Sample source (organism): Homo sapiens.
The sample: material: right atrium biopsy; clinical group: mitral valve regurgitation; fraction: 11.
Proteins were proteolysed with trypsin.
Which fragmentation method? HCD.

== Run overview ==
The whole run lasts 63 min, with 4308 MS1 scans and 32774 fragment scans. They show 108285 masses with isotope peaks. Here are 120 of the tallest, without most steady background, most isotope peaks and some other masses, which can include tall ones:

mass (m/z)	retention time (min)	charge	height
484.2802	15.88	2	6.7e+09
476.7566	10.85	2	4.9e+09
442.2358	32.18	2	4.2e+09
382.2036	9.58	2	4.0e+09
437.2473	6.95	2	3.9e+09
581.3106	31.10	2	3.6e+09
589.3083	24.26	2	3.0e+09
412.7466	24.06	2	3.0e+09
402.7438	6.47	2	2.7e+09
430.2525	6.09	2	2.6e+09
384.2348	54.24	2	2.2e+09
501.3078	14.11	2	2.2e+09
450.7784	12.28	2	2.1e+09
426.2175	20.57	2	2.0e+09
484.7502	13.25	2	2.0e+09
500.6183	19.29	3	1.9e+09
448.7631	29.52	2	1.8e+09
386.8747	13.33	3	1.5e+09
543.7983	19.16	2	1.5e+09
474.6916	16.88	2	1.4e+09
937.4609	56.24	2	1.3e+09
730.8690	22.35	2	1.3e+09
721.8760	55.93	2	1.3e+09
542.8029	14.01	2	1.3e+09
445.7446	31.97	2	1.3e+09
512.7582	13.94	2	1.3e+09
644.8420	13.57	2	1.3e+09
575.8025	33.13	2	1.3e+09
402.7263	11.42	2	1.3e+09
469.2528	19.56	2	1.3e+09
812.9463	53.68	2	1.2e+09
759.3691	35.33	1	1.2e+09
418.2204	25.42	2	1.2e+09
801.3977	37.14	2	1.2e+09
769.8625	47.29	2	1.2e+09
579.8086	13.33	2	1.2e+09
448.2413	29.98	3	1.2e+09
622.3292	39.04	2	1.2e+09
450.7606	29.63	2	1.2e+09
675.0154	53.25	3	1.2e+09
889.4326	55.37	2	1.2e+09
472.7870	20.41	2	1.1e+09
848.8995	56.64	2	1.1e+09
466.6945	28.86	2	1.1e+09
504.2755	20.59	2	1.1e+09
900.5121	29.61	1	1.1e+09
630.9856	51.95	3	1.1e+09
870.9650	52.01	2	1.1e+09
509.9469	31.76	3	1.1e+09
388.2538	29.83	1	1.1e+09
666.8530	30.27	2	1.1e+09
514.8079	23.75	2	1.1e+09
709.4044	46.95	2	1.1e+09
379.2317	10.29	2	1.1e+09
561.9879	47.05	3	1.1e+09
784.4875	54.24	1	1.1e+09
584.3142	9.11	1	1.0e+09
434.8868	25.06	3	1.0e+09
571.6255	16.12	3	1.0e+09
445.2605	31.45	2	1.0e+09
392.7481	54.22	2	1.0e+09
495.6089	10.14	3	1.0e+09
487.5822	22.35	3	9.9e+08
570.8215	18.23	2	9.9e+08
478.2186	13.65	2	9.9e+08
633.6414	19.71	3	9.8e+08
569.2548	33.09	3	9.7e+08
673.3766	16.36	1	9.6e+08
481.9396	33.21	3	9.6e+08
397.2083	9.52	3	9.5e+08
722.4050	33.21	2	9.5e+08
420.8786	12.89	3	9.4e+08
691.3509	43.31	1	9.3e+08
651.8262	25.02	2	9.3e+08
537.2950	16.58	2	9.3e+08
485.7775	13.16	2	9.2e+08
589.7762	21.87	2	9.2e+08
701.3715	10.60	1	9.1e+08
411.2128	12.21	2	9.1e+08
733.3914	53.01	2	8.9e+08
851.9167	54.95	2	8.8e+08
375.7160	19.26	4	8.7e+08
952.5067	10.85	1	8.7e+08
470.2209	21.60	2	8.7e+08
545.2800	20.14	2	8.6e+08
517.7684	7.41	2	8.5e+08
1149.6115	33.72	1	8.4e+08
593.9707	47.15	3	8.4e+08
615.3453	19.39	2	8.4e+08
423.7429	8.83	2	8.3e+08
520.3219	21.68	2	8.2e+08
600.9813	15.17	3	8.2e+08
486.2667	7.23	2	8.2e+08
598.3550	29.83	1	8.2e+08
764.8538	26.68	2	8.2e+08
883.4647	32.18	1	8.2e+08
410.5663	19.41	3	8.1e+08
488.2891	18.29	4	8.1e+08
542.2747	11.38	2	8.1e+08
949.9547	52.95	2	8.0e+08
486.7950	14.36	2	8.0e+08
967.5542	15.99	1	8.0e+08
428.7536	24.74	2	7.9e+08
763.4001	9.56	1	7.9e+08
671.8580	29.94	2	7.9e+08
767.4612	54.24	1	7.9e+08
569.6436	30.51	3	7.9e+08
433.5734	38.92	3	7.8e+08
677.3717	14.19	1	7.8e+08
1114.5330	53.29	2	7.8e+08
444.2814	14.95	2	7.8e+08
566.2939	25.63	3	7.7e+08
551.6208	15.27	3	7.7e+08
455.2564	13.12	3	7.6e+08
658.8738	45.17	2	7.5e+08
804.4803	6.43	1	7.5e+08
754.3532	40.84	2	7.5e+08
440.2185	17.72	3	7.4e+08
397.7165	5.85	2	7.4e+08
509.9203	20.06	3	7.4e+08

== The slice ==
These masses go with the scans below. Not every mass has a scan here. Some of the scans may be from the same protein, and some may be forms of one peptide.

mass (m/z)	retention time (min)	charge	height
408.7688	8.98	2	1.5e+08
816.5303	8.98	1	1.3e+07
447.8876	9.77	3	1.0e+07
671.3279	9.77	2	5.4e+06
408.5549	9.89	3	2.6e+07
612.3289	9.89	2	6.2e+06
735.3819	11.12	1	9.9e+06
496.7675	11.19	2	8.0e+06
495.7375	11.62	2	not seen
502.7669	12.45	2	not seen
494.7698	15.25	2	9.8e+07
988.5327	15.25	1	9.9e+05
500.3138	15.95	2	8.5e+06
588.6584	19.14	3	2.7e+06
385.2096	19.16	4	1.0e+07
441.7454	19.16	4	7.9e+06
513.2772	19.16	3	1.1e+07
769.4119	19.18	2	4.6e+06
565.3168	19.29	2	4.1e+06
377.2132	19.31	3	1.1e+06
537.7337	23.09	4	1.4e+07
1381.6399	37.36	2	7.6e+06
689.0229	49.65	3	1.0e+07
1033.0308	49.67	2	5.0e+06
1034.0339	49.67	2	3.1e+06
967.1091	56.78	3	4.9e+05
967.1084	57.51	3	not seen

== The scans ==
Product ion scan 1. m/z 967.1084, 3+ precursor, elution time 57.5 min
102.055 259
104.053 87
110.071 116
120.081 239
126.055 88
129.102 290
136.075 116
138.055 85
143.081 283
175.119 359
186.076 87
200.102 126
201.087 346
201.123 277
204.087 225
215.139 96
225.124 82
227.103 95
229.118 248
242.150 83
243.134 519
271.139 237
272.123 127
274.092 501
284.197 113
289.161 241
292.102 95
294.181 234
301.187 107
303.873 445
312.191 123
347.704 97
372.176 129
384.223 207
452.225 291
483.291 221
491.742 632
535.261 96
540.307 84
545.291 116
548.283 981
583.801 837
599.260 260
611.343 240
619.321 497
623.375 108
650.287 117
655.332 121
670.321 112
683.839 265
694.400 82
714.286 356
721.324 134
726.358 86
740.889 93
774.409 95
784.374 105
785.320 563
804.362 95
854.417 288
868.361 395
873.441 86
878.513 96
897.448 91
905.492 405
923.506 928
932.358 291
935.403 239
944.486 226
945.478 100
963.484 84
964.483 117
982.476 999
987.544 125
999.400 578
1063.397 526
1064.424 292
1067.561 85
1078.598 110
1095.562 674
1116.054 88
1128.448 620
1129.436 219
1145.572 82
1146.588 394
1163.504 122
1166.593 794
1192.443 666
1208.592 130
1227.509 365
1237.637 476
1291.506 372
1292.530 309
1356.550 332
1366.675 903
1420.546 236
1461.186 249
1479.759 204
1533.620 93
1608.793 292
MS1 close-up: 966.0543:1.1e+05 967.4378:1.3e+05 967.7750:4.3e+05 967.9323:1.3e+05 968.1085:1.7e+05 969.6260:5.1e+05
Assigned peaks: {"b8": 982.476, "b9^2": 548.283, "b12": 1366.675, "b10^2": 583.801, "b10": 1166.593, "b9": 1095.562, "y9": 1192.443, "b8^2": 491.742, "y9-CH4SO": 1128.448, "y8-CH4SO": 999.400, "y6": 785.320, "y8": 1063.397, "int(EL)": 243.134, "b11^2": 619.321, "b11": 1237.637, "y7-CH4SO": 868.361, "y10": 1291.506, "y10-CH4SO": 1227.509, "y1": 175.119, "y5": 714.286, "int(AE)": 201.087, "y11-CH4SO": 1356.550, "b14": 1608.793, "y3": 452.225, "y7": 932.358, "b7": 854.417, "int(AA)": 143.081, "int(EV-CO)": 201.123, "b12^2": 683.839, "y4": 599.260, "imm. E": 102.055, "int(EV)": 229.118, "y2": 289.161, "y11": 1420.546, "int(QLAA)": 384.223, "b13": 1479.759, "y6-CH4SO": 721.324, "int(ELE)": 372.176, "int(AAE)": 272.123, "int(AQ)": 200.102, "y5-CH4SO": 650.287, "imm. Y": 136.075, "int(EL-CO)": 215.139, "y4-CH4SO": 535.261, "imm. M": 104.053, "b6": 726.358, "a9": 1067.561, "int(QL)": 242.150, "int(EL-H2O)": 225.124, "int(PLRAQQ)": 694.400}
Top hit: [+42.0106]-MDPLRAQQLAAELEVEMM[+15.9949]ADM[+15.9949]YNR
Confidence in the match: fairly confident
Protein: Mitochondrial import inner membrane translocase subunit Tim10 (TIMM10, P62072)

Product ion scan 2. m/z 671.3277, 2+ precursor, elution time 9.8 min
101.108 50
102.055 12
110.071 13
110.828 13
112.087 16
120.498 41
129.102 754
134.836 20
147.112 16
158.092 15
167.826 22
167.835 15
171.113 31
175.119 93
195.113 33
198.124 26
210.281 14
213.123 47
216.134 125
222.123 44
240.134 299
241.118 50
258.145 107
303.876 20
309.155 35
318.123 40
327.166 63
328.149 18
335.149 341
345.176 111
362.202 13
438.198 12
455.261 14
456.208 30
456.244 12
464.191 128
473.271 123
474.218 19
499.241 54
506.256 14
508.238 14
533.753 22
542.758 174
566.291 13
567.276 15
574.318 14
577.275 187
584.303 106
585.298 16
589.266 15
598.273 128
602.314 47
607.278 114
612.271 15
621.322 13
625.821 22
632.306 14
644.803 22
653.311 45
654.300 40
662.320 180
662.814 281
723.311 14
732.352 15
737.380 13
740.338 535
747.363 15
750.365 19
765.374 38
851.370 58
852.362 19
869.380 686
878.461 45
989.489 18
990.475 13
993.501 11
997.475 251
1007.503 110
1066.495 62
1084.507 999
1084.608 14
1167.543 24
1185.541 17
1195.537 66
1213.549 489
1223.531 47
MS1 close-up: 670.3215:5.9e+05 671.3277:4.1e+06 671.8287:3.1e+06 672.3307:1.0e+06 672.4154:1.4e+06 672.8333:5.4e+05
Assigned peaks: {"y8": 1084.507, "y6": 869.380, "y5": 740.338, "y9": 1213.549, "y2": 335.149, "b2-H2O": 240.134, "precursor-NH3^2": 662.814, "y7": 997.475, "y4": 577.275, "precursor-H2O^2": 662.320, "y8^2": 542.758, "y9-H2O^2": 598.273, "y3": 464.191, "int(SK)": 216.134, "b4": 473.271, "y9^2": 607.278, "b3": 345.176, "b8": 1007.503, "b2": 258.145, "b5-H2O": 584.303, "y1": 175.119, "y9-H2O": 1195.537, "b3-H2O": 327.166, "y8-H2O": 1066.495, "y6-H2O": 851.370, "y7^2": 499.241, "a1": 101.108, "b2-NH3": 241.118, "b5": 602.314, "b7": 878.461, "y2-NH3": 318.123, "b6": 765.374, "int(SK-H2O)": 198.124, "b9": 1167.543, "y8-H2O^2": 533.753, "int(ESKE)": 474.218, "y6-NH3": 852.362, "b8-H2O": 989.489, "b3-NH3": 328.149, "imm. R-NH3": 112.087, "y1-NH3": 158.092, "b6-H2O": 747.363, "int(SKEY)": 508.238, "b4-H2O": 455.261, "y5-NH3": 723.311, "a5": 574.318, "a6": 737.380, "b8-NH3": 990.475, "imm. E": 102.055, "b4-NH3": 456.244}
Top hit: KESKEYLEC[+57.0215]R
Confidence in the match: confident
Protein: Cytochrome c oxidase assembly protein COX19 (COX19, Q49B96)

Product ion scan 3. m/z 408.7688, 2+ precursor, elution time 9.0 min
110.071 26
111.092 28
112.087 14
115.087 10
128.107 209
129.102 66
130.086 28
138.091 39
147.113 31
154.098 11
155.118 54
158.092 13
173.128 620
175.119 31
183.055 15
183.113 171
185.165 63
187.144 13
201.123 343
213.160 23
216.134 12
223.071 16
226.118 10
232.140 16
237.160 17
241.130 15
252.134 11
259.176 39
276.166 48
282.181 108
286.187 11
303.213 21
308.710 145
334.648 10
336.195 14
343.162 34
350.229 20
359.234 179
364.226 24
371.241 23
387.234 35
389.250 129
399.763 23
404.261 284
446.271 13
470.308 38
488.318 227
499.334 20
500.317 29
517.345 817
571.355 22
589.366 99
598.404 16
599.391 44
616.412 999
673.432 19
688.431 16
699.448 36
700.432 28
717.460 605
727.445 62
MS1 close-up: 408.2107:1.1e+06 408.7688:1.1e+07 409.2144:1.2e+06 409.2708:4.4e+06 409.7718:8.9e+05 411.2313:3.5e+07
Assigned peaks: {"y5": 616.412, "y4": 517.345, "a2": 173.128, "y6": 717.460, "b2": 201.123, "y3": 404.261, "y6^2": 359.234, "b2-H2O": 183.113, "y5^2": 308.710, "b3-H2O": 282.181, "y1-H2O": 129.102, "int(VI-CO)": 185.165, "y5-NH3": 599.391, "y4^2": 259.176, "int(VITR)": 470.308, "y6-H2O": 699.448, "y3-NH3": 387.234, "y1": 147.113, "y4-NH3": 500.317, "y1-NH3": 130.086, "y6-NH3": 700.432, "precursor-H2O^2": 399.763, "int(ITR)": 371.241, "int(VI)": 213.160, "y2": 303.213, "y4-H2O": 499.334, "y6-H2O^2": 350.229, "y5-H2O": 598.404, "imm. R-NH3": 112.087, "y2-NH3": 286.187}
Top hit: VTVITRK
Confidence in the match: confident
Protein: Propionyl-CoA carboxylase beta chain, mitochondrial (PCCB, P05166)

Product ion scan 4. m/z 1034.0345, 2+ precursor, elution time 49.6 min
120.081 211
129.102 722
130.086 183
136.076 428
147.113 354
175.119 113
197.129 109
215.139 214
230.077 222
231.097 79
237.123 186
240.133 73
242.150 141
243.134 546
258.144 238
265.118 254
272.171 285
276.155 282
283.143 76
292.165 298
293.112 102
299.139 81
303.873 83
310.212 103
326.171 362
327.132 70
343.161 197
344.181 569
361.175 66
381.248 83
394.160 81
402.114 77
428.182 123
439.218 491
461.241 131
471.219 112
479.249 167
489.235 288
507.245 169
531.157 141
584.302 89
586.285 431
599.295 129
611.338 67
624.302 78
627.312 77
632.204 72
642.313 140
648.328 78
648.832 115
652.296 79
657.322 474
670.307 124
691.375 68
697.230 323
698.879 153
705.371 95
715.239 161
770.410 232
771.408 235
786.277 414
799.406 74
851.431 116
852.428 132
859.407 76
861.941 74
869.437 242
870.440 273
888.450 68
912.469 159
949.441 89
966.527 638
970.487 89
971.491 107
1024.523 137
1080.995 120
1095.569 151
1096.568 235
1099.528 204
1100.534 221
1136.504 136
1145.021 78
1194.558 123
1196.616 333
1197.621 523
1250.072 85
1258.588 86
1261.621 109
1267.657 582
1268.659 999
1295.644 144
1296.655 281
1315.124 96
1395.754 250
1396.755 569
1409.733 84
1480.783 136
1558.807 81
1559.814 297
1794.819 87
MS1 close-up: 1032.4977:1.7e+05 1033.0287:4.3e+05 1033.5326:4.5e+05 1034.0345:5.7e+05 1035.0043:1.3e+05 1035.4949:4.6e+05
Assigned peaks: {"y11 13C": 1268.659, "y1-H2O": 129.102, "y8": 966.527, "y11": 1267.657, "y12 13C": 1396.755, "b3": 344.181, "b2": 243.134, "y10 13C": 1197.621, "y3": 439.218, "y5": 657.322, "y4": 586.285, "imm. Y": 136.076, "b3-H2O": 326.171, "y1": 147.113, "y10": 1196.616, "int(YK)": 292.165, "y13 13C": 1559.814, "b4-H2O": 489.235, "y2": 276.155, "b11 13C": 1296.655, "b7 13C": 870.440, "int(TY)": 265.118, "y12": 1395.754, "b7": 869.437, "y2-H2O": 258.144, "y9 13C": 1096.568, "y6 13C": 771.408, "y6": 770.410, "b9 13C": 1100.534, "a2": 215.139, "imm. F": 120.081, "b9": 1099.528, "int(TY-CO)": 237.123, "y1-NH3": 130.086, "b4": 507.245, "a4": 479.249, "y9": 1095.569, "b11": 1295.644, "a5": 642.313, "precursor-NH3^2": 1024.523, "b7-H2O 13C": 852.428, "b5": 670.307, "int(TYY)": 428.182, "b7-H2O": 851.431, "b11^2 13C": 648.832, "int(PV)": 197.129, "b8 13C": 971.491, "int(PVI)": 310.212, "int(YE)": 293.112, "b8": 970.487, "int(PVIA)": 381.248, "y13": 1558.807, "int(YY-CO)": 299.139, "int(ETY)": 394.160, "int(ET)": 231.097, "b5-H2O": 652.296, "b11^2": 648.328, "int(YY)": 327.132, "int(PVIAFY)": 691.375}
Top hit: LETYYKATEPVIAFYEK isolated at M+2
Confidence in the match: confident
Protein: Adenylate kinase isoenzyme 1 (AK1, P00568)

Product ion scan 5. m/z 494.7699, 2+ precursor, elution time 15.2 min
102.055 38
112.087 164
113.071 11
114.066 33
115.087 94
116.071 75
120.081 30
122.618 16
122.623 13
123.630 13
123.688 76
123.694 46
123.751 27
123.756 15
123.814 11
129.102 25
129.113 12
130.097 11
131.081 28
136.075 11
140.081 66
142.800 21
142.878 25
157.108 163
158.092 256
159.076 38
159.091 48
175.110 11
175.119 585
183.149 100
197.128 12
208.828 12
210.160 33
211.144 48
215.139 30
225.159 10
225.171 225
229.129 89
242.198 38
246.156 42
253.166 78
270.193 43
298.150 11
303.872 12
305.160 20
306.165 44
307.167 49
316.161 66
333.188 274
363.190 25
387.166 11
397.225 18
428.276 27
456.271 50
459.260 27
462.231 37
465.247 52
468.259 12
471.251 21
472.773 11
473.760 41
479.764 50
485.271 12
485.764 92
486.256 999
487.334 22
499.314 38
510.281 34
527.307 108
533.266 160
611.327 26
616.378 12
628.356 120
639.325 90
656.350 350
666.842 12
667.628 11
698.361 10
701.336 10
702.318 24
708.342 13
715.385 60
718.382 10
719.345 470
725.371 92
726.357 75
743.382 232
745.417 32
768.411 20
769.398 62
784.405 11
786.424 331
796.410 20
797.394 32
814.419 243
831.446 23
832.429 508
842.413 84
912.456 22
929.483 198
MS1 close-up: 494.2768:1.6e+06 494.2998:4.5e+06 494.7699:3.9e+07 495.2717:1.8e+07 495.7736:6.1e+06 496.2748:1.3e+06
Assigned peaks: {"precursor-NH3^2": 486.256, "y1": 175.119, "y7": 832.429, "y6": 719.345, "b5": 656.350, "a7": 786.424, "y3": 333.188, "y1-NH3": 158.092, "b7": 814.419, "b6": 743.382, "imm. R-NH3": 112.087, "y1-H2O": 157.108, "y5": 533.266, "a5": 628.356, "b4": 527.307, "precursor-H2O^2": 485.764, "b6-H2O": 725.371, "b5-NH3": 639.325, "y2-NH3": 229.129, "b2-NH3": 253.166, "b6-NH3": 726.357, "y3-NH3": 316.161, "a6": 715.385, "b3": 456.271, "imm. W": 159.091, "b2": 270.193, "y2": 246.156, "a4": 499.314, "a2": 242.198, "int(SA)": 159.076, "imm. E": 102.055, "y4": 462.231, "b4-NH3": 510.281, "b7-NH3": 797.394, "int(SA-CO)": 131.081, "a3": 428.276, "b6-H2O^2": 363.190, "y6-NH3": 702.318, "b7-H2O": 796.410, "a1": 129.113, "int(WAE)": 387.166, "y6-H2O": 701.336}
Top hit: RLWAESAR
Confidence in the match: confident
Protein: Retinol dehydrogenase 13 (RDH13, Q8NBN7)

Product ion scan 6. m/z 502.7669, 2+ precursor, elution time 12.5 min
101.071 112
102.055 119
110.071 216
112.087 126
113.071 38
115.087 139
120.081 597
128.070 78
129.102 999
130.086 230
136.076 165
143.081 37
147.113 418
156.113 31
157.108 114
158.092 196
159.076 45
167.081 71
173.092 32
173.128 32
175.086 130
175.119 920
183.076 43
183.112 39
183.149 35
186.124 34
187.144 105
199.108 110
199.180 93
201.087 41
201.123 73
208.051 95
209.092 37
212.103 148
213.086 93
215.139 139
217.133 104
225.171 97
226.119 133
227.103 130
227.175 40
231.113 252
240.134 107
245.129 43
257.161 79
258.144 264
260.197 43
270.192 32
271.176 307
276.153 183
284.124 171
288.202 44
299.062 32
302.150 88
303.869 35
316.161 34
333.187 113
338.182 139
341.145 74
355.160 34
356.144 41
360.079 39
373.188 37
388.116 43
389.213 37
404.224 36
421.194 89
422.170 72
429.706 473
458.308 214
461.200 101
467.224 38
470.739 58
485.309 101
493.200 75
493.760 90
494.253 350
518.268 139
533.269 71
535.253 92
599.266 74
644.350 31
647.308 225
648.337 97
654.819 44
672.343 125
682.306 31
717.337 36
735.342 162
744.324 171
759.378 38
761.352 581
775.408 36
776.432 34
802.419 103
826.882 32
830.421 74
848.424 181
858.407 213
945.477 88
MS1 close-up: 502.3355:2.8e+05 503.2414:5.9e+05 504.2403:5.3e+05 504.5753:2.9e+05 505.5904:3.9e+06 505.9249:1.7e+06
Relative to scan 5, the neutral mass is about 15.99 Da heavier. Recurring here: scan 5's b2, y1, y3 and y5. Shifted by that mass: that scan's b5 to 672.343, b6 to 759.378, b7 to 830.421, y6 to 735.342, y7 to 848.424.
Assigned peaks: {"y1": 175.119, "precursor-NH3^2": 494.253, "y1-NH3": 158.092, "y7": 848.424, "y6": 735.342, "imm. R-NH3": 112.087, "b5": 672.343, "imm. E": 102.055, "y1-H2O": 157.108, "y3": 333.187, "a7": 802.419, "precursor-H2O^2": 493.760, "b7": 830.421, "y5": 533.269, "b6": 759.378, "y6-H2O": 717.337, "y3-NH3": 316.161, "b2": 270.192, "a5": 644.350}
Top hit: RLW[+15.9949]AESAR
Confidence in the match: fairly confident
Protein: Retinol dehydrogenase 13 (RDH13, Q8NBN7)

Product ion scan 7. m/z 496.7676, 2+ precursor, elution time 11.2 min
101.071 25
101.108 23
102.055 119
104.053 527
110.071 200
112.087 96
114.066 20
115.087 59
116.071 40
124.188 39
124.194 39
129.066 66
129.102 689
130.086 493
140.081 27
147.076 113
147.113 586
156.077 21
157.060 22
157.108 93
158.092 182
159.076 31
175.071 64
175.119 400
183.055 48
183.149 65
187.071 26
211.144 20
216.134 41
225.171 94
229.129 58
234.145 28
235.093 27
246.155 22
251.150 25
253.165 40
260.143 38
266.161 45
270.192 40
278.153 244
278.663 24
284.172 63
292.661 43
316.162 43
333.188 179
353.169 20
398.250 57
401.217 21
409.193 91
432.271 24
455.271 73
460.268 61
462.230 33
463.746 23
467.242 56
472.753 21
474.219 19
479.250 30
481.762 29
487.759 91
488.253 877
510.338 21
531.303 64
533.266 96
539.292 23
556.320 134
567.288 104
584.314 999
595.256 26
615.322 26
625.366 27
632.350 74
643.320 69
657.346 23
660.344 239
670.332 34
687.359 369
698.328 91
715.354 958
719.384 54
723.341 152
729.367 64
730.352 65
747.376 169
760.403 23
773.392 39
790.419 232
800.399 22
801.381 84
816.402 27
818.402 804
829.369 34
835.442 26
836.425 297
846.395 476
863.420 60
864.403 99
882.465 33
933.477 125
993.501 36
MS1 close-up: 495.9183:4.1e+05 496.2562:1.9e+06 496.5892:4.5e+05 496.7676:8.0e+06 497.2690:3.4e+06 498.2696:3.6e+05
Relative to scan 5, the neutral mass is about 4.00 Da heavier. Shared peaks include scan 5's b2, y1, y2, y3, y4 and y5. Moved by the same mass: scan 5's b3 to 460.268, b4 to 531.303, b5 to 660.344, b6 to 747.376, y6 to 723.341.
Assigned peaks: {"precursor-NH3^2": 488.253, "y1": 175.119, "y7": 836.425, "b5": 660.344, "y1-NH3": 158.092, "y3": 333.188, "b6": 747.376, "y6": 723.341, "imm. E": 102.055, "imm. R-NH3": 112.087, "y5": 533.266, "y1-H2O": 157.108, "precursor-H2O^2": 487.759, "b7-NH3": 801.381, "a5": 632.350, "b5-NH3": 643.320, "b6-NH3": 730.352, "b6-H2O": 729.367, "b4": 531.303, "b3": 460.268, "y2-NH3": 229.129, "a6": 719.384, "y3-NH3": 316.162, "b2": 270.192, "b2-NH3": 253.165, "y4": 462.230, "a3": 432.271, "y2": 246.155, "b7-H2O": 800.399, "y6-H2O^2": 353.169}
Top hit: RLW[+3.9949]AESAR
Confidence in the match: fairly confident
Protein: Retinol dehydrogenase 13 (RDH13, Q8NBN7)

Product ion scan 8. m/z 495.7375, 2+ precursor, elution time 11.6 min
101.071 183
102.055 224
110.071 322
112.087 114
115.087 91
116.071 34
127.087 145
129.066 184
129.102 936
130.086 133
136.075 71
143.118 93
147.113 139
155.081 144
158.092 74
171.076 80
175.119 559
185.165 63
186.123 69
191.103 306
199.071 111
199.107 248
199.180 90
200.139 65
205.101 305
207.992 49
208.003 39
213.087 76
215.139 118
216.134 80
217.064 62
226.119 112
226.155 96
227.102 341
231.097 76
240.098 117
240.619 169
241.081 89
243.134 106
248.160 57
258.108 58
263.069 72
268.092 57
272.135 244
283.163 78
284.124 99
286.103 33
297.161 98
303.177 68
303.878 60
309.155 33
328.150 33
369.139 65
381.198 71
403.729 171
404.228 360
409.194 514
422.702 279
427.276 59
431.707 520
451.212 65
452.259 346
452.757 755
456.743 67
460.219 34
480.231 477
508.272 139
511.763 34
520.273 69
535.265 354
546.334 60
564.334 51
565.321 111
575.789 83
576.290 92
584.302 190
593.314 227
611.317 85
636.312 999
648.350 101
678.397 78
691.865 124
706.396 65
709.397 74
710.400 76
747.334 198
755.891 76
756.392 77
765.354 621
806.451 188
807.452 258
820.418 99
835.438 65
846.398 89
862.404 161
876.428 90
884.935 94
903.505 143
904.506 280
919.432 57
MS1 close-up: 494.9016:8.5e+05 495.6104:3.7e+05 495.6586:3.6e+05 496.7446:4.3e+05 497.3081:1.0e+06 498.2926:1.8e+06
Assigned peaks: {"y5": 636.312, "y6": 765.354, "y1": 175.119, "y7^2": 431.707, "y3": 404.228, "y4": 535.265, "y7-H2O^2": 422.702, "imm. E": 102.055, "b2": 129.066, "a2": 101.071, "y7": 862.404, "imm. R-NH3": 112.087, "b3": 226.119, "int(GPE)": 284.124, "y1-NH3": 158.092, "y2": 303.177, "y8-H2O^2": 451.212, "y8": 919.432, "y8^2": 460.219, "int(PET)": 328.150}
Top hit: AGPETMTQR
Confidence in the match: confident
Protein: Adenylate kinase isoenzyme 1 (AK1, P00568)

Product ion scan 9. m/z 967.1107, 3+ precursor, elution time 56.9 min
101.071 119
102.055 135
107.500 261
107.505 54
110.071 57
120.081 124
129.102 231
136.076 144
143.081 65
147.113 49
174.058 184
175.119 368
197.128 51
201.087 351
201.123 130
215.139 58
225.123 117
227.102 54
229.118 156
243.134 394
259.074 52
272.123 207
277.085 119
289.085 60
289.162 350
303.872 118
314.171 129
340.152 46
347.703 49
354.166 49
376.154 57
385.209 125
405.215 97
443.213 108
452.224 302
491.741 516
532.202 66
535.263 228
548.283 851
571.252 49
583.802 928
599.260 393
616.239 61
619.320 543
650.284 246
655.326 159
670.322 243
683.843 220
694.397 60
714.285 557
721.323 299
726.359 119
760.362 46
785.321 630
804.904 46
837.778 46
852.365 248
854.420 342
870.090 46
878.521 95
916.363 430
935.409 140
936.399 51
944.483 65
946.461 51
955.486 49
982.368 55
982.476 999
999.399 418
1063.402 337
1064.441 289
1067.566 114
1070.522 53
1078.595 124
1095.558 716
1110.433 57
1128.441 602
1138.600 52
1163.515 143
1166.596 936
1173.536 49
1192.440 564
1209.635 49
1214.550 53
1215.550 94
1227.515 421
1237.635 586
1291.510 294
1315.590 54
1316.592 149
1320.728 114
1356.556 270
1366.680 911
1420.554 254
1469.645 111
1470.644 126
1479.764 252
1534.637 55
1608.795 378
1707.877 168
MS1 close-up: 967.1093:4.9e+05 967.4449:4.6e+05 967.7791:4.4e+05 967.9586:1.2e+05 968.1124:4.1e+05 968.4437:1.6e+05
Same precursor as scan 1. A modification may sit on another residue here, which would move the fragments between the two sites. The peaks in common include scan 1's y3, y4, y5, y6, y8, y9, y10 and y11.
Assigned peaks: {"b8": 982.476, "b10": 1166.596, "b10^2": 583.802, "b12": 1366.680, "b9^2": 548.283, "b9": 1095.558, "y6": 785.321, "y9-CH4SO": 1128.441, "b11": 1237.635, "y9": 1192.440, "y5": 714.285, "b11^2": 619.320, "b8^2": 491.741, "y7": 916.363, "y10-CH4SO": 1227.515, "y8-CH4SO": 999.399, "int(EL)": 243.134, "y4": 599.260, "b14": 1608.795, "y1": 175.119, "int(AE)": 201.087, "y2": 289.162, "b7": 854.420, "y8": 1063.402, "y3": 452.224, "y6-CH4SO": 721.323, "y10": 1291.510, "y11-CH4SO": 1356.556, "y11": 1420.554, "b13": 1479.764, "y7-CH4SO": 852.365, "y5-CH4SO": 650.284, "y4-CH4SO": 535.263, "b12^2": 683.843, "int(AAE)": 272.123, "b1": 174.058, "b15": 1707.877, "b5": 655.326, "int(EV)": 229.118, "imm. Y": 136.076, "imm. E": 102.055, "int(EV-CO)": 201.123, "int(AEL)": 314.171, "y12-CH4SO 13C": 1470.644, "int(LAAE)": 385.209, "b6": 726.359, "int(EM[+15.9949])": 277.085, "imm. Q": 101.071, "int(EL-H2O)": 225.123, "a9": 1067.566, "y12-CH4SO": 1469.645, "int(AELE)": 443.213, "b21-H2O^2": 1215.550, "y8^2": 532.202, "int(AA)": 143.081, "int(PLRAQQ)": 694.397, "b2": 289.085, "int(EL-CO)": 215.139, "int(VEM[+15.9949])": 376.154, "a10": 1138.600, "int(EM[+15.9949]-H2O)": 259.074, "a11": 1209.635, "b14^2": 804.904}
Top hit: [+42.0106]-MDPLRAQQLAAELEVEM[+15.9949]MADM[+15.9949]YNR
Confidence in the match: fairly confident
Lower-ranked matches: [+42.0106]-MDPLRAQQLAAELEVEMM[+15.9949]ADM[+15.9949]YNR [doubtful]
Protein: Mitochondrial import inner membrane translocase subunit Tim10 (TIMM10, P62072)

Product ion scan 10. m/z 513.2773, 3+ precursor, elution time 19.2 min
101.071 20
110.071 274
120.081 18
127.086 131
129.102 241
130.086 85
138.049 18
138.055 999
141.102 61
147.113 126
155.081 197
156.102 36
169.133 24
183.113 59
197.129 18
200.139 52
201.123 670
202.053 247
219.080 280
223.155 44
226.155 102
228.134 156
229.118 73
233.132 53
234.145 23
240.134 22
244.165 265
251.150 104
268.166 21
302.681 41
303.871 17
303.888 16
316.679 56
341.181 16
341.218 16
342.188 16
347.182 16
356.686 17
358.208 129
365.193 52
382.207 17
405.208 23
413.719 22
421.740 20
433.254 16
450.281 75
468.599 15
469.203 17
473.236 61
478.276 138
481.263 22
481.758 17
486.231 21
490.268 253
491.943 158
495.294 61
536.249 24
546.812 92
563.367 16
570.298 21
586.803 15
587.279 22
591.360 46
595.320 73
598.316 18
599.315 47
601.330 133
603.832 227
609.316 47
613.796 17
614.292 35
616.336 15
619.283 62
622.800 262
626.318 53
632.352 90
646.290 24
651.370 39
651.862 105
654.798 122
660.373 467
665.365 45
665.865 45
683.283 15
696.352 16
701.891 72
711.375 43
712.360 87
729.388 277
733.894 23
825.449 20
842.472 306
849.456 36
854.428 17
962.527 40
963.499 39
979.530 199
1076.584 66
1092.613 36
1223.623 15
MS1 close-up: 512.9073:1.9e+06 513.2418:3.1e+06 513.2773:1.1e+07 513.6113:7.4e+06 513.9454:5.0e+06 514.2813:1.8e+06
Assigned peaks: {"y11^2": 660.373, "y7": 842.472, "b2": 219.080, "y6": 729.388, "imm. H": 110.071, "y2": 244.165, "y8^2": 490.268, "y1-H2O": 129.102, "y10^2": 603.832, "y8": 979.530, "b2-CH4SO": 155.081, "precursor-CH4SO^3": 491.943, "int(IN)": 228.134, "int(INLH)": 478.276, "y5": 601.330, "y3": 358.208, "y1": 147.113, "y11-NH3^2": 651.862, "int(LH)": 251.150, "y2-H2O": 226.155, "y9^2": 546.812, "b6-CH4SO": 632.352, "y6-NH3": 712.360, "y1-NH3": 130.086, "y10-NH3^2": 595.320, "y12-CH4SO^2": 701.891, "y4": 473.236, "b5-CH4SO": 495.294, "int(IN-CO)": 200.139, "y6^2": 365.193, "int(LH-CO)": 223.155, "y6-H2O": 711.375, "y11-H2O^2": 651.370, "y9": 1092.613, "y12^2": 733.894, "y8-H2O^2": 481.263, "int(QKDN)": 486.231, "b3-CH4SO": 268.166, "imm. Q": 101.071, "y7^2": 421.740, "y7-NH3": 825.449, "y6-NH3^2": 356.686, "y8-NH3^2": 481.758, "b4-CH4SO": 382.207, "b6": 696.352, "int(INL)": 341.218, "y3-NH3": 341.181}
Top hit: AM[+15.9949]INLHIQKDNPK
Confidence in the match: confident
Protein: CDGSH iron-sulfur domain-containing protein 1 (CISD1, Q9NZ45)

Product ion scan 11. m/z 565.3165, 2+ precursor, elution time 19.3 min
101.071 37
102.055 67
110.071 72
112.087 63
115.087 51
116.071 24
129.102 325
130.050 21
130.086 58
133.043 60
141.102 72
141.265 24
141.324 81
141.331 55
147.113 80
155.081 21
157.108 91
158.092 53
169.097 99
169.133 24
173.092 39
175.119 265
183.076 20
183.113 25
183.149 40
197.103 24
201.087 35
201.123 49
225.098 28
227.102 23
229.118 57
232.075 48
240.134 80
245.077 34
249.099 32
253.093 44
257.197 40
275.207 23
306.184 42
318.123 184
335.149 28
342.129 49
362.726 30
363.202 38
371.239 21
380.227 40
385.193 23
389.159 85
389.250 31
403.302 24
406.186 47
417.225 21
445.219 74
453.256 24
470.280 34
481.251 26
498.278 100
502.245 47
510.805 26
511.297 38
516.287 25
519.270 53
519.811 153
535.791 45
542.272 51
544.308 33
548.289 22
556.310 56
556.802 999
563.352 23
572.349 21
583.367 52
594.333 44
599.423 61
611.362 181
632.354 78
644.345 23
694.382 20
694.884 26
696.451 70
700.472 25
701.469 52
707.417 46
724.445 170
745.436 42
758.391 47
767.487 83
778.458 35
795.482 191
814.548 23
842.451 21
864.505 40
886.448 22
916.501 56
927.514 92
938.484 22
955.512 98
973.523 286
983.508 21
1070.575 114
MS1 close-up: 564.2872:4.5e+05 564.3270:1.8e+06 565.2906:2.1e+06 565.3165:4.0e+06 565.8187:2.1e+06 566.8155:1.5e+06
Assigned peaks: {"precursor-NH3^2": 556.802, "y9": 973.523, "y1": 175.119, "b8": 795.482, "y2-NH3": 318.123, "b6": 611.362, "b7": 724.445, "b5": 498.278, "b9": 955.512, "a9": 927.514, "y1-H2O": 157.108, "y3-NH3": 389.159, "a8": 767.487, "y5": 632.354, "a7": 696.451, "imm. R-NH3": 112.087, "imm. C(cam)": 133.043, "precursor-H2O^2": 556.310, "y8": 916.501, "y4": 519.270, "y1-NH3": 158.092, "a6": 583.367, "int(AC[+57.0215])": 232.075, "y4-NH3": 502.245, "y3": 406.186, "b7-NH3": 707.417, "b6-NH3": 594.333, "y6": 745.436, "b6^2": 306.184, "b8-NH3": 778.458, "a5": 470.280, "b7^2": 362.726, "y2": 335.149, "b5-NH3": 481.251, "b2-NH3": 197.103, "b4": 385.193, "b9-NH3": 938.484, "y7-NH3": 842.451}
Top hit: RGGNIILAC[+57.0215]R
Confidence in the match: confident
Protein: Retinol dehydrogenase 13 (RDH13, Q8NBN7)

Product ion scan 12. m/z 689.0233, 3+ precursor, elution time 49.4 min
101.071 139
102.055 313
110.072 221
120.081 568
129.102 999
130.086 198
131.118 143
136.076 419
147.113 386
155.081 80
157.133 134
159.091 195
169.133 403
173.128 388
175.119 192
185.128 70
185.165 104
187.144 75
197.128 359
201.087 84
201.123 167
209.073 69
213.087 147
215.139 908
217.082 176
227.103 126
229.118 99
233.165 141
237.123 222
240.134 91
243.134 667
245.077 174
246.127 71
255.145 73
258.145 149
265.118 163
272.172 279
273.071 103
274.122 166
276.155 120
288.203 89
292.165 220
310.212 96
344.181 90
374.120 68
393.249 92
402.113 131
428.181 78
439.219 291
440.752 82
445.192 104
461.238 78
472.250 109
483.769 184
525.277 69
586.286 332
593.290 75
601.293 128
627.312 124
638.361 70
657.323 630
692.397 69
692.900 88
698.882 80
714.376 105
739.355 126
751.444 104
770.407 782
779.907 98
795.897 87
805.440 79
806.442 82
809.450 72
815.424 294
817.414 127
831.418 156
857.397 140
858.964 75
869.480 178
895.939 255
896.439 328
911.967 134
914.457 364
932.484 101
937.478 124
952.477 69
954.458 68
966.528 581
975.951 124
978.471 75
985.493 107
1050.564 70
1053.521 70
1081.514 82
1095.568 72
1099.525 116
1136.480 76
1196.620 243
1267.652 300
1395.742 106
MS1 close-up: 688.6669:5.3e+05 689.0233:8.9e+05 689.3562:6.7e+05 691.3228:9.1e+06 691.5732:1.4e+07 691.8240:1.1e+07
Assigned peaks: {"y1-H2O": 129.102, "a2": 215.139, "y6": 770.407, "b2": 243.134, "y5": 657.323, "y8": 966.528, "imm. F": 120.081, "imm. Y": 136.076, "int(PV-CO)": 169.133, "y1": 147.113, "int(PV)": 197.128, "y4": 586.286, "imm. E": 102.055, "y11": 1267.652, "y3": 439.219, "y10": 1196.620, "int(TY-CO)": 237.123, "int(YK)": 292.165, "y1-NH3": 130.086, "y8^2": 483.769, "y7": 869.480, "int(TY)": 265.118, "y2-H2O": 258.145, "y15^2": 911.967, "int(IA-CO)": 157.133, "int(EP)": 227.103, "y2": 276.155, "b9": 1099.525, "y12": 1395.742, "y13^2": 779.907, "int(PVI)": 310.212, "b3": 344.181, "b9-H2O": 1081.514, "int(TYY)": 428.181, "y9": 1095.568, "int(IA)": 185.128, "b8-H2O": 952.477}
Top hit: LETYYKATEPVIAFYEK
Confidence in the match: confident
Protein: Adenylate kinase isoenzyme 1 (AK1, P00568)

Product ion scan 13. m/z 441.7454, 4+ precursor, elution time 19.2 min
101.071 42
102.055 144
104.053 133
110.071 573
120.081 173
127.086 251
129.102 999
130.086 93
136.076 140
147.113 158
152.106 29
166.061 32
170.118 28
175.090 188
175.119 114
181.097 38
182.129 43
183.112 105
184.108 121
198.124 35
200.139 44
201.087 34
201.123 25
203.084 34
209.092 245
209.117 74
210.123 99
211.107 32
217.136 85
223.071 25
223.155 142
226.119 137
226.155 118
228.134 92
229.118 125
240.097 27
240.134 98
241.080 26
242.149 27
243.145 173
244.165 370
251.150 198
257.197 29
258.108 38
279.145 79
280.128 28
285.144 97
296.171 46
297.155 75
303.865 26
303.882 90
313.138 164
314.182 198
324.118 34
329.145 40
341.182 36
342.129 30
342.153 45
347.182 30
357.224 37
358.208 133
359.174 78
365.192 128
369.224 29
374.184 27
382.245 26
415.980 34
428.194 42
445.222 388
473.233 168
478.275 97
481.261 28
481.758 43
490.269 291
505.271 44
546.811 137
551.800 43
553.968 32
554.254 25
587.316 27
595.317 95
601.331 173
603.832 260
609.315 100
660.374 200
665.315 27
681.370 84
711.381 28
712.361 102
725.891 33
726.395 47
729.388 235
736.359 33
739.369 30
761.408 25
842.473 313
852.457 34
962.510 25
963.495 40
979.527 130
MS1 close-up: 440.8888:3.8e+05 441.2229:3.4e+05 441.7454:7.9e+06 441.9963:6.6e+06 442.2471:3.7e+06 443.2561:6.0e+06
Compared with scan 10, the neutral mass is about 226.14 Da heavier. The peaks in common include scan 10's y5, y6, y7, y8, y8^2, y9^2, y10^2 and y11^2. Moved by the same mass: scan 10's b2 to 445.222 (b4 here).
Assigned peaks: {"y1-H2O": 129.102, "imm. H": 110.071, "b4": 445.222, "y2": 244.165, "y7": 842.473, "y8^2": 490.269, "y10^2": 603.832, "y6": 729.388, "y11^2": 660.374, "int(LH)": 251.150, "b3": 314.182, "int(AM-CO)": 175.090, "y5": 601.331, "b2": 243.145, "y4": 473.233, "y1": 147.113, "int(LH-CO)": 223.155, "b2-NH3": 226.119, "y9^2": 546.811, "imm. M": 104.053, "y3": 358.208, "y8": 979.527, "int(NLH)": 365.192, "y2-H2O": 226.155, "y6-NH3": 712.361, "int(INLH)": 478.275, "y10-NH3^2": 595.317, "y1-NH3": 130.086, "int(IN)": 228.134, "int(MIN)": 359.174, "b3-NH3": 297.155, "y12^2 13C": 726.395, "b3-H2O": 296.171, "int(KA)": 200.139, "y8-NH3^2": 481.758, "imm. Q": 101.071, "b4-NH3": 428.194, "y3-NH3": 341.182, "int(AM)": 203.084, "y12^2": 725.891, "y6-H2O": 711.381, "y8-H2O^2": 481.261, "int(IQ)": 242.149, "y13^2": 761.408, "y8-NH3": 962.510}
Top hit: NKAMINLHIQKDNPK
Confidence in the match: confident
Protein: CDGSH iron-sulfur domain-containing protein 1 (CISD1, Q9NZ45)

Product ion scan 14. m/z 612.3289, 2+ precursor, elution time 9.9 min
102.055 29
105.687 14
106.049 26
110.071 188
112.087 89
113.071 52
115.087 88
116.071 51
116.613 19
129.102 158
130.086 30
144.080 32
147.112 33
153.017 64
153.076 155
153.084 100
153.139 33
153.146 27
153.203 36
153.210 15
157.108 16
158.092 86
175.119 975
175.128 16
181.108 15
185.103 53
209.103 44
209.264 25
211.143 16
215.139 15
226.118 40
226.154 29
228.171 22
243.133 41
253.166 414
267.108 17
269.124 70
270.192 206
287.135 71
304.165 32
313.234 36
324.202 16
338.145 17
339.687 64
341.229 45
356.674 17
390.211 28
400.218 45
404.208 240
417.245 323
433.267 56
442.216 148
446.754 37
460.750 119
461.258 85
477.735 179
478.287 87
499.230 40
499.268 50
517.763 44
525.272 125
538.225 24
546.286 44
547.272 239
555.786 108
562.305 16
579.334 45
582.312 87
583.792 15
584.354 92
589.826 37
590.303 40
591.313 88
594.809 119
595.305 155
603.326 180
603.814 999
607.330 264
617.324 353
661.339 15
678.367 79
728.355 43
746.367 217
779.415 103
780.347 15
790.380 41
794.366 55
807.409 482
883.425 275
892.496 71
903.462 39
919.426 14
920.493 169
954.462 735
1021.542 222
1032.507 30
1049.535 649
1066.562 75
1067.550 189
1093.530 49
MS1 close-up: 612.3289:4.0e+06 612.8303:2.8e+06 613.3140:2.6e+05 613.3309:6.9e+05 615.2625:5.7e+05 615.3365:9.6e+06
Assigned peaks: {"precursor-NH3^2": 603.814, "y1": 175.119, "y8": 954.462, "b9": 1049.535, "b7": 807.409, "b2-NH3": 253.166, "y5": 617.324, "y3": 417.245, "y7": 883.425, "b5": 607.330, "b7^2": 404.208, "y9-NH3^2": 547.272, "a9": 1021.542, "y6": 746.367, "b2": 270.192, "imm. H": 110.071, "precursor-H2O^2": 603.326, "y8^2": 477.735, "b8": 920.493, "y7^2": 442.216, "b9^2": 525.272, "b8^2": 460.750, "y9^2": 555.786, "a7": 779.415, "imm. R-NH3": 112.087, "b4": 478.287, "y1-NH3": 158.092, "b4-NH3": 461.258, "b6": 678.367, "y2-NH3": 287.135, "a8": 892.496, "b6^2": 339.687, "y9-NH3": 1093.530, "y3-NH3": 400.218, "b3": 341.229, "a5": 579.334, "int(AH)": 209.103, "y4": 546.286, "y6-H2O": 728.355, "int(EL)": 243.133, "b7-NH3": 790.380, "b5-NH3": 590.303, "b8-NH3": 903.462, "a3": 313.234, "b9-NH3": 1032.507, "imm. E": 102.055, "int(HE)": 267.108, "int(AHE)": 338.145, "b3-NH3": 324.202, "y1-H2O": 157.108, "int(EL-CO)": 215.139, "b6-NH3": 661.339, "int(AH-CO)": 181.108}
Top hit: IRAHEAELER
Confidence in the match: confident
Protein: Rho GTPase-activating protein 10 (ARHGAP10, A1A4S6)

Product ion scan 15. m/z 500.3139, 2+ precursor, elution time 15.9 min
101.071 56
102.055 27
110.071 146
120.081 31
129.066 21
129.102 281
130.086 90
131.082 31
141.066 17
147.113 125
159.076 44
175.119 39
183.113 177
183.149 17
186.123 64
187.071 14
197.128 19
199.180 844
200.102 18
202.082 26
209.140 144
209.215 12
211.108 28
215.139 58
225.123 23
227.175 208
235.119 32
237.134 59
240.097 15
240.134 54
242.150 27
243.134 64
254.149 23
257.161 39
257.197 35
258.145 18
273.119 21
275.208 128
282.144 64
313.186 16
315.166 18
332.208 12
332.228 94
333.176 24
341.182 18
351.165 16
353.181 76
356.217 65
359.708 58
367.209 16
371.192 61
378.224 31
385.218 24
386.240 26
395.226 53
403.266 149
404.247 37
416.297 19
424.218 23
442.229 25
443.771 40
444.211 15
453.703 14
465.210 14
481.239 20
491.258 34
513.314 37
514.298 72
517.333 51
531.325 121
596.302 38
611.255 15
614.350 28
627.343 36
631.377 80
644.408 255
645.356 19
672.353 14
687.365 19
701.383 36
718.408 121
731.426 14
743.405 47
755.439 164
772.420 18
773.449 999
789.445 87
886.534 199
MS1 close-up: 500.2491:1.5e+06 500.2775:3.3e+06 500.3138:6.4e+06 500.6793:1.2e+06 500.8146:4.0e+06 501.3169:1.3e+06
Assigned peaks: {"y7": 773.449, "a2": 199.180, "y1-H2O": 129.102, "y6": 644.408, "b2": 227.175, "y8": 886.534, "y7-H2O": 755.439, "y4": 403.266, "y2": 275.208, "y1": 147.113, "y5": 531.325, "y3": 332.228, "y1-NH3": 130.086, "int(ELQ-H2O)": 353.181, "y5-NH3": 514.298, "b3": 356.217, "int(GK)": 186.123, "int(IE)": 243.134, "int(ELQ)": 371.192, "int(IE-CO)": 215.139, "imm. Q": 101.071, "y8^2": 443.771, "int(AGK)": 257.161, "y2-H2O": 257.197, "y7-H2O^2": 378.224, "int(LQ)": 242.150, "imm. E": 102.055, "y4-NH3": 386.240, "int(ELQA)": 442.229, "int(QAGK)": 385.218, "int(IE-H2O)": 225.123, "int(AG)": 129.066, "int(QA)": 200.102, "int(LQA)": 313.186}
Top hit: LIELQAGKK
Confidence in the match: confident
Protein: Glucosidase 2 subunit beta (PRKCSH, P14314)

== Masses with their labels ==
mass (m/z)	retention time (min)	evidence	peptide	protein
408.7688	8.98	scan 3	VTVITRK	PCCB
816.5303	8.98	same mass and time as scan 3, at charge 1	VTVITRK	PCCB
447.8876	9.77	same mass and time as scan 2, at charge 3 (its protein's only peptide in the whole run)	KESKEYLEC[+57.0215]R	COX19 (rests on one peptide)
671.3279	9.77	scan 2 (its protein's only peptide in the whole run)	KESKEYLEC[+57.0215]R	COX19 (rests on one peptide)
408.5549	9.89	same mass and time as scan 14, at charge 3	IRAHEAELER	ARHGAP10
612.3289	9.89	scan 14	IRAHEAELER	ARHGAP10
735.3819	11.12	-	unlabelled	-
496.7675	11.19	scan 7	RLW[+3.9949]AESAR	RDH13
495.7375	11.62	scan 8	AGPETMTQR	AK1
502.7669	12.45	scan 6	RLW[+15.9949]AESAR	RDH13
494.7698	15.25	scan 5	RLWAESAR	RDH13
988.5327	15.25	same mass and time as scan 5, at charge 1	RLWAESAR	RDH13
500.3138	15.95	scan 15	LIELQAGKK	PRKCSH
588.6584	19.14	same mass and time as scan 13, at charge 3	NKAMINLHIQKDNPK	CISD1
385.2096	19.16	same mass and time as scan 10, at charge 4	AM[+15.9949]INLHIQKDNPK	CISD1
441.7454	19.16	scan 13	NKAMINLHIQKDNPK	CISD1
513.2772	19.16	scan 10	AM[+15.9949]INLHIQKDNPK	CISD1
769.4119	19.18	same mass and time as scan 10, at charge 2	AM[+15.9949]INLHIQKDNPK	CISD1
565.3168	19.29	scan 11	RGGNIILAC[+57.0215]R	RDH13
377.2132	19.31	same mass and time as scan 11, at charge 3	RGGNIILAC[+57.0215]R	RDH13
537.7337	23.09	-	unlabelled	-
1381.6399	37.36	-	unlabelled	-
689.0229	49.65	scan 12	LETYYKATEPVIAFYEK	AK1
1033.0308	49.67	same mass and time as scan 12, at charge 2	LETYYKATEPVIAFYEK	AK1
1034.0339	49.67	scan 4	LETYYKATEPVIAFYEK isolated at M+2	AK1
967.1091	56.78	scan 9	[+42.0106]-MDPLRAQQLAAELEVEM[+15.9949]MADM[+15.9949]YNR (site uncertain)	TIMM10
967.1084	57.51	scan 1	[+42.0106]-MDPLRAQQLAAELEVEMM[+15.9949]ADM[+15.9949]YNR	TIMM10

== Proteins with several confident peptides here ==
- Scans 4, 8 and 12: 2 peptides of Adenylate kinase isoenzyme 1 (AK1, P00568). These scans cover residues 120-128 and 150-166 of its 194 residues.
- Scans 5, 6, 7 and 11: 2 peptides of Retinol dehydrogenase 13 (RDH13, Q8NBN7). These scans cover residues 61-70 and 308-315 of its 331 residues.
- Scans 10 and 13: 2 peptides of CDGSH iron-sulfur domain-containing protein 1 (CISD1, Q9NZ45). These scans cover residues 41-55 of its 108 residues.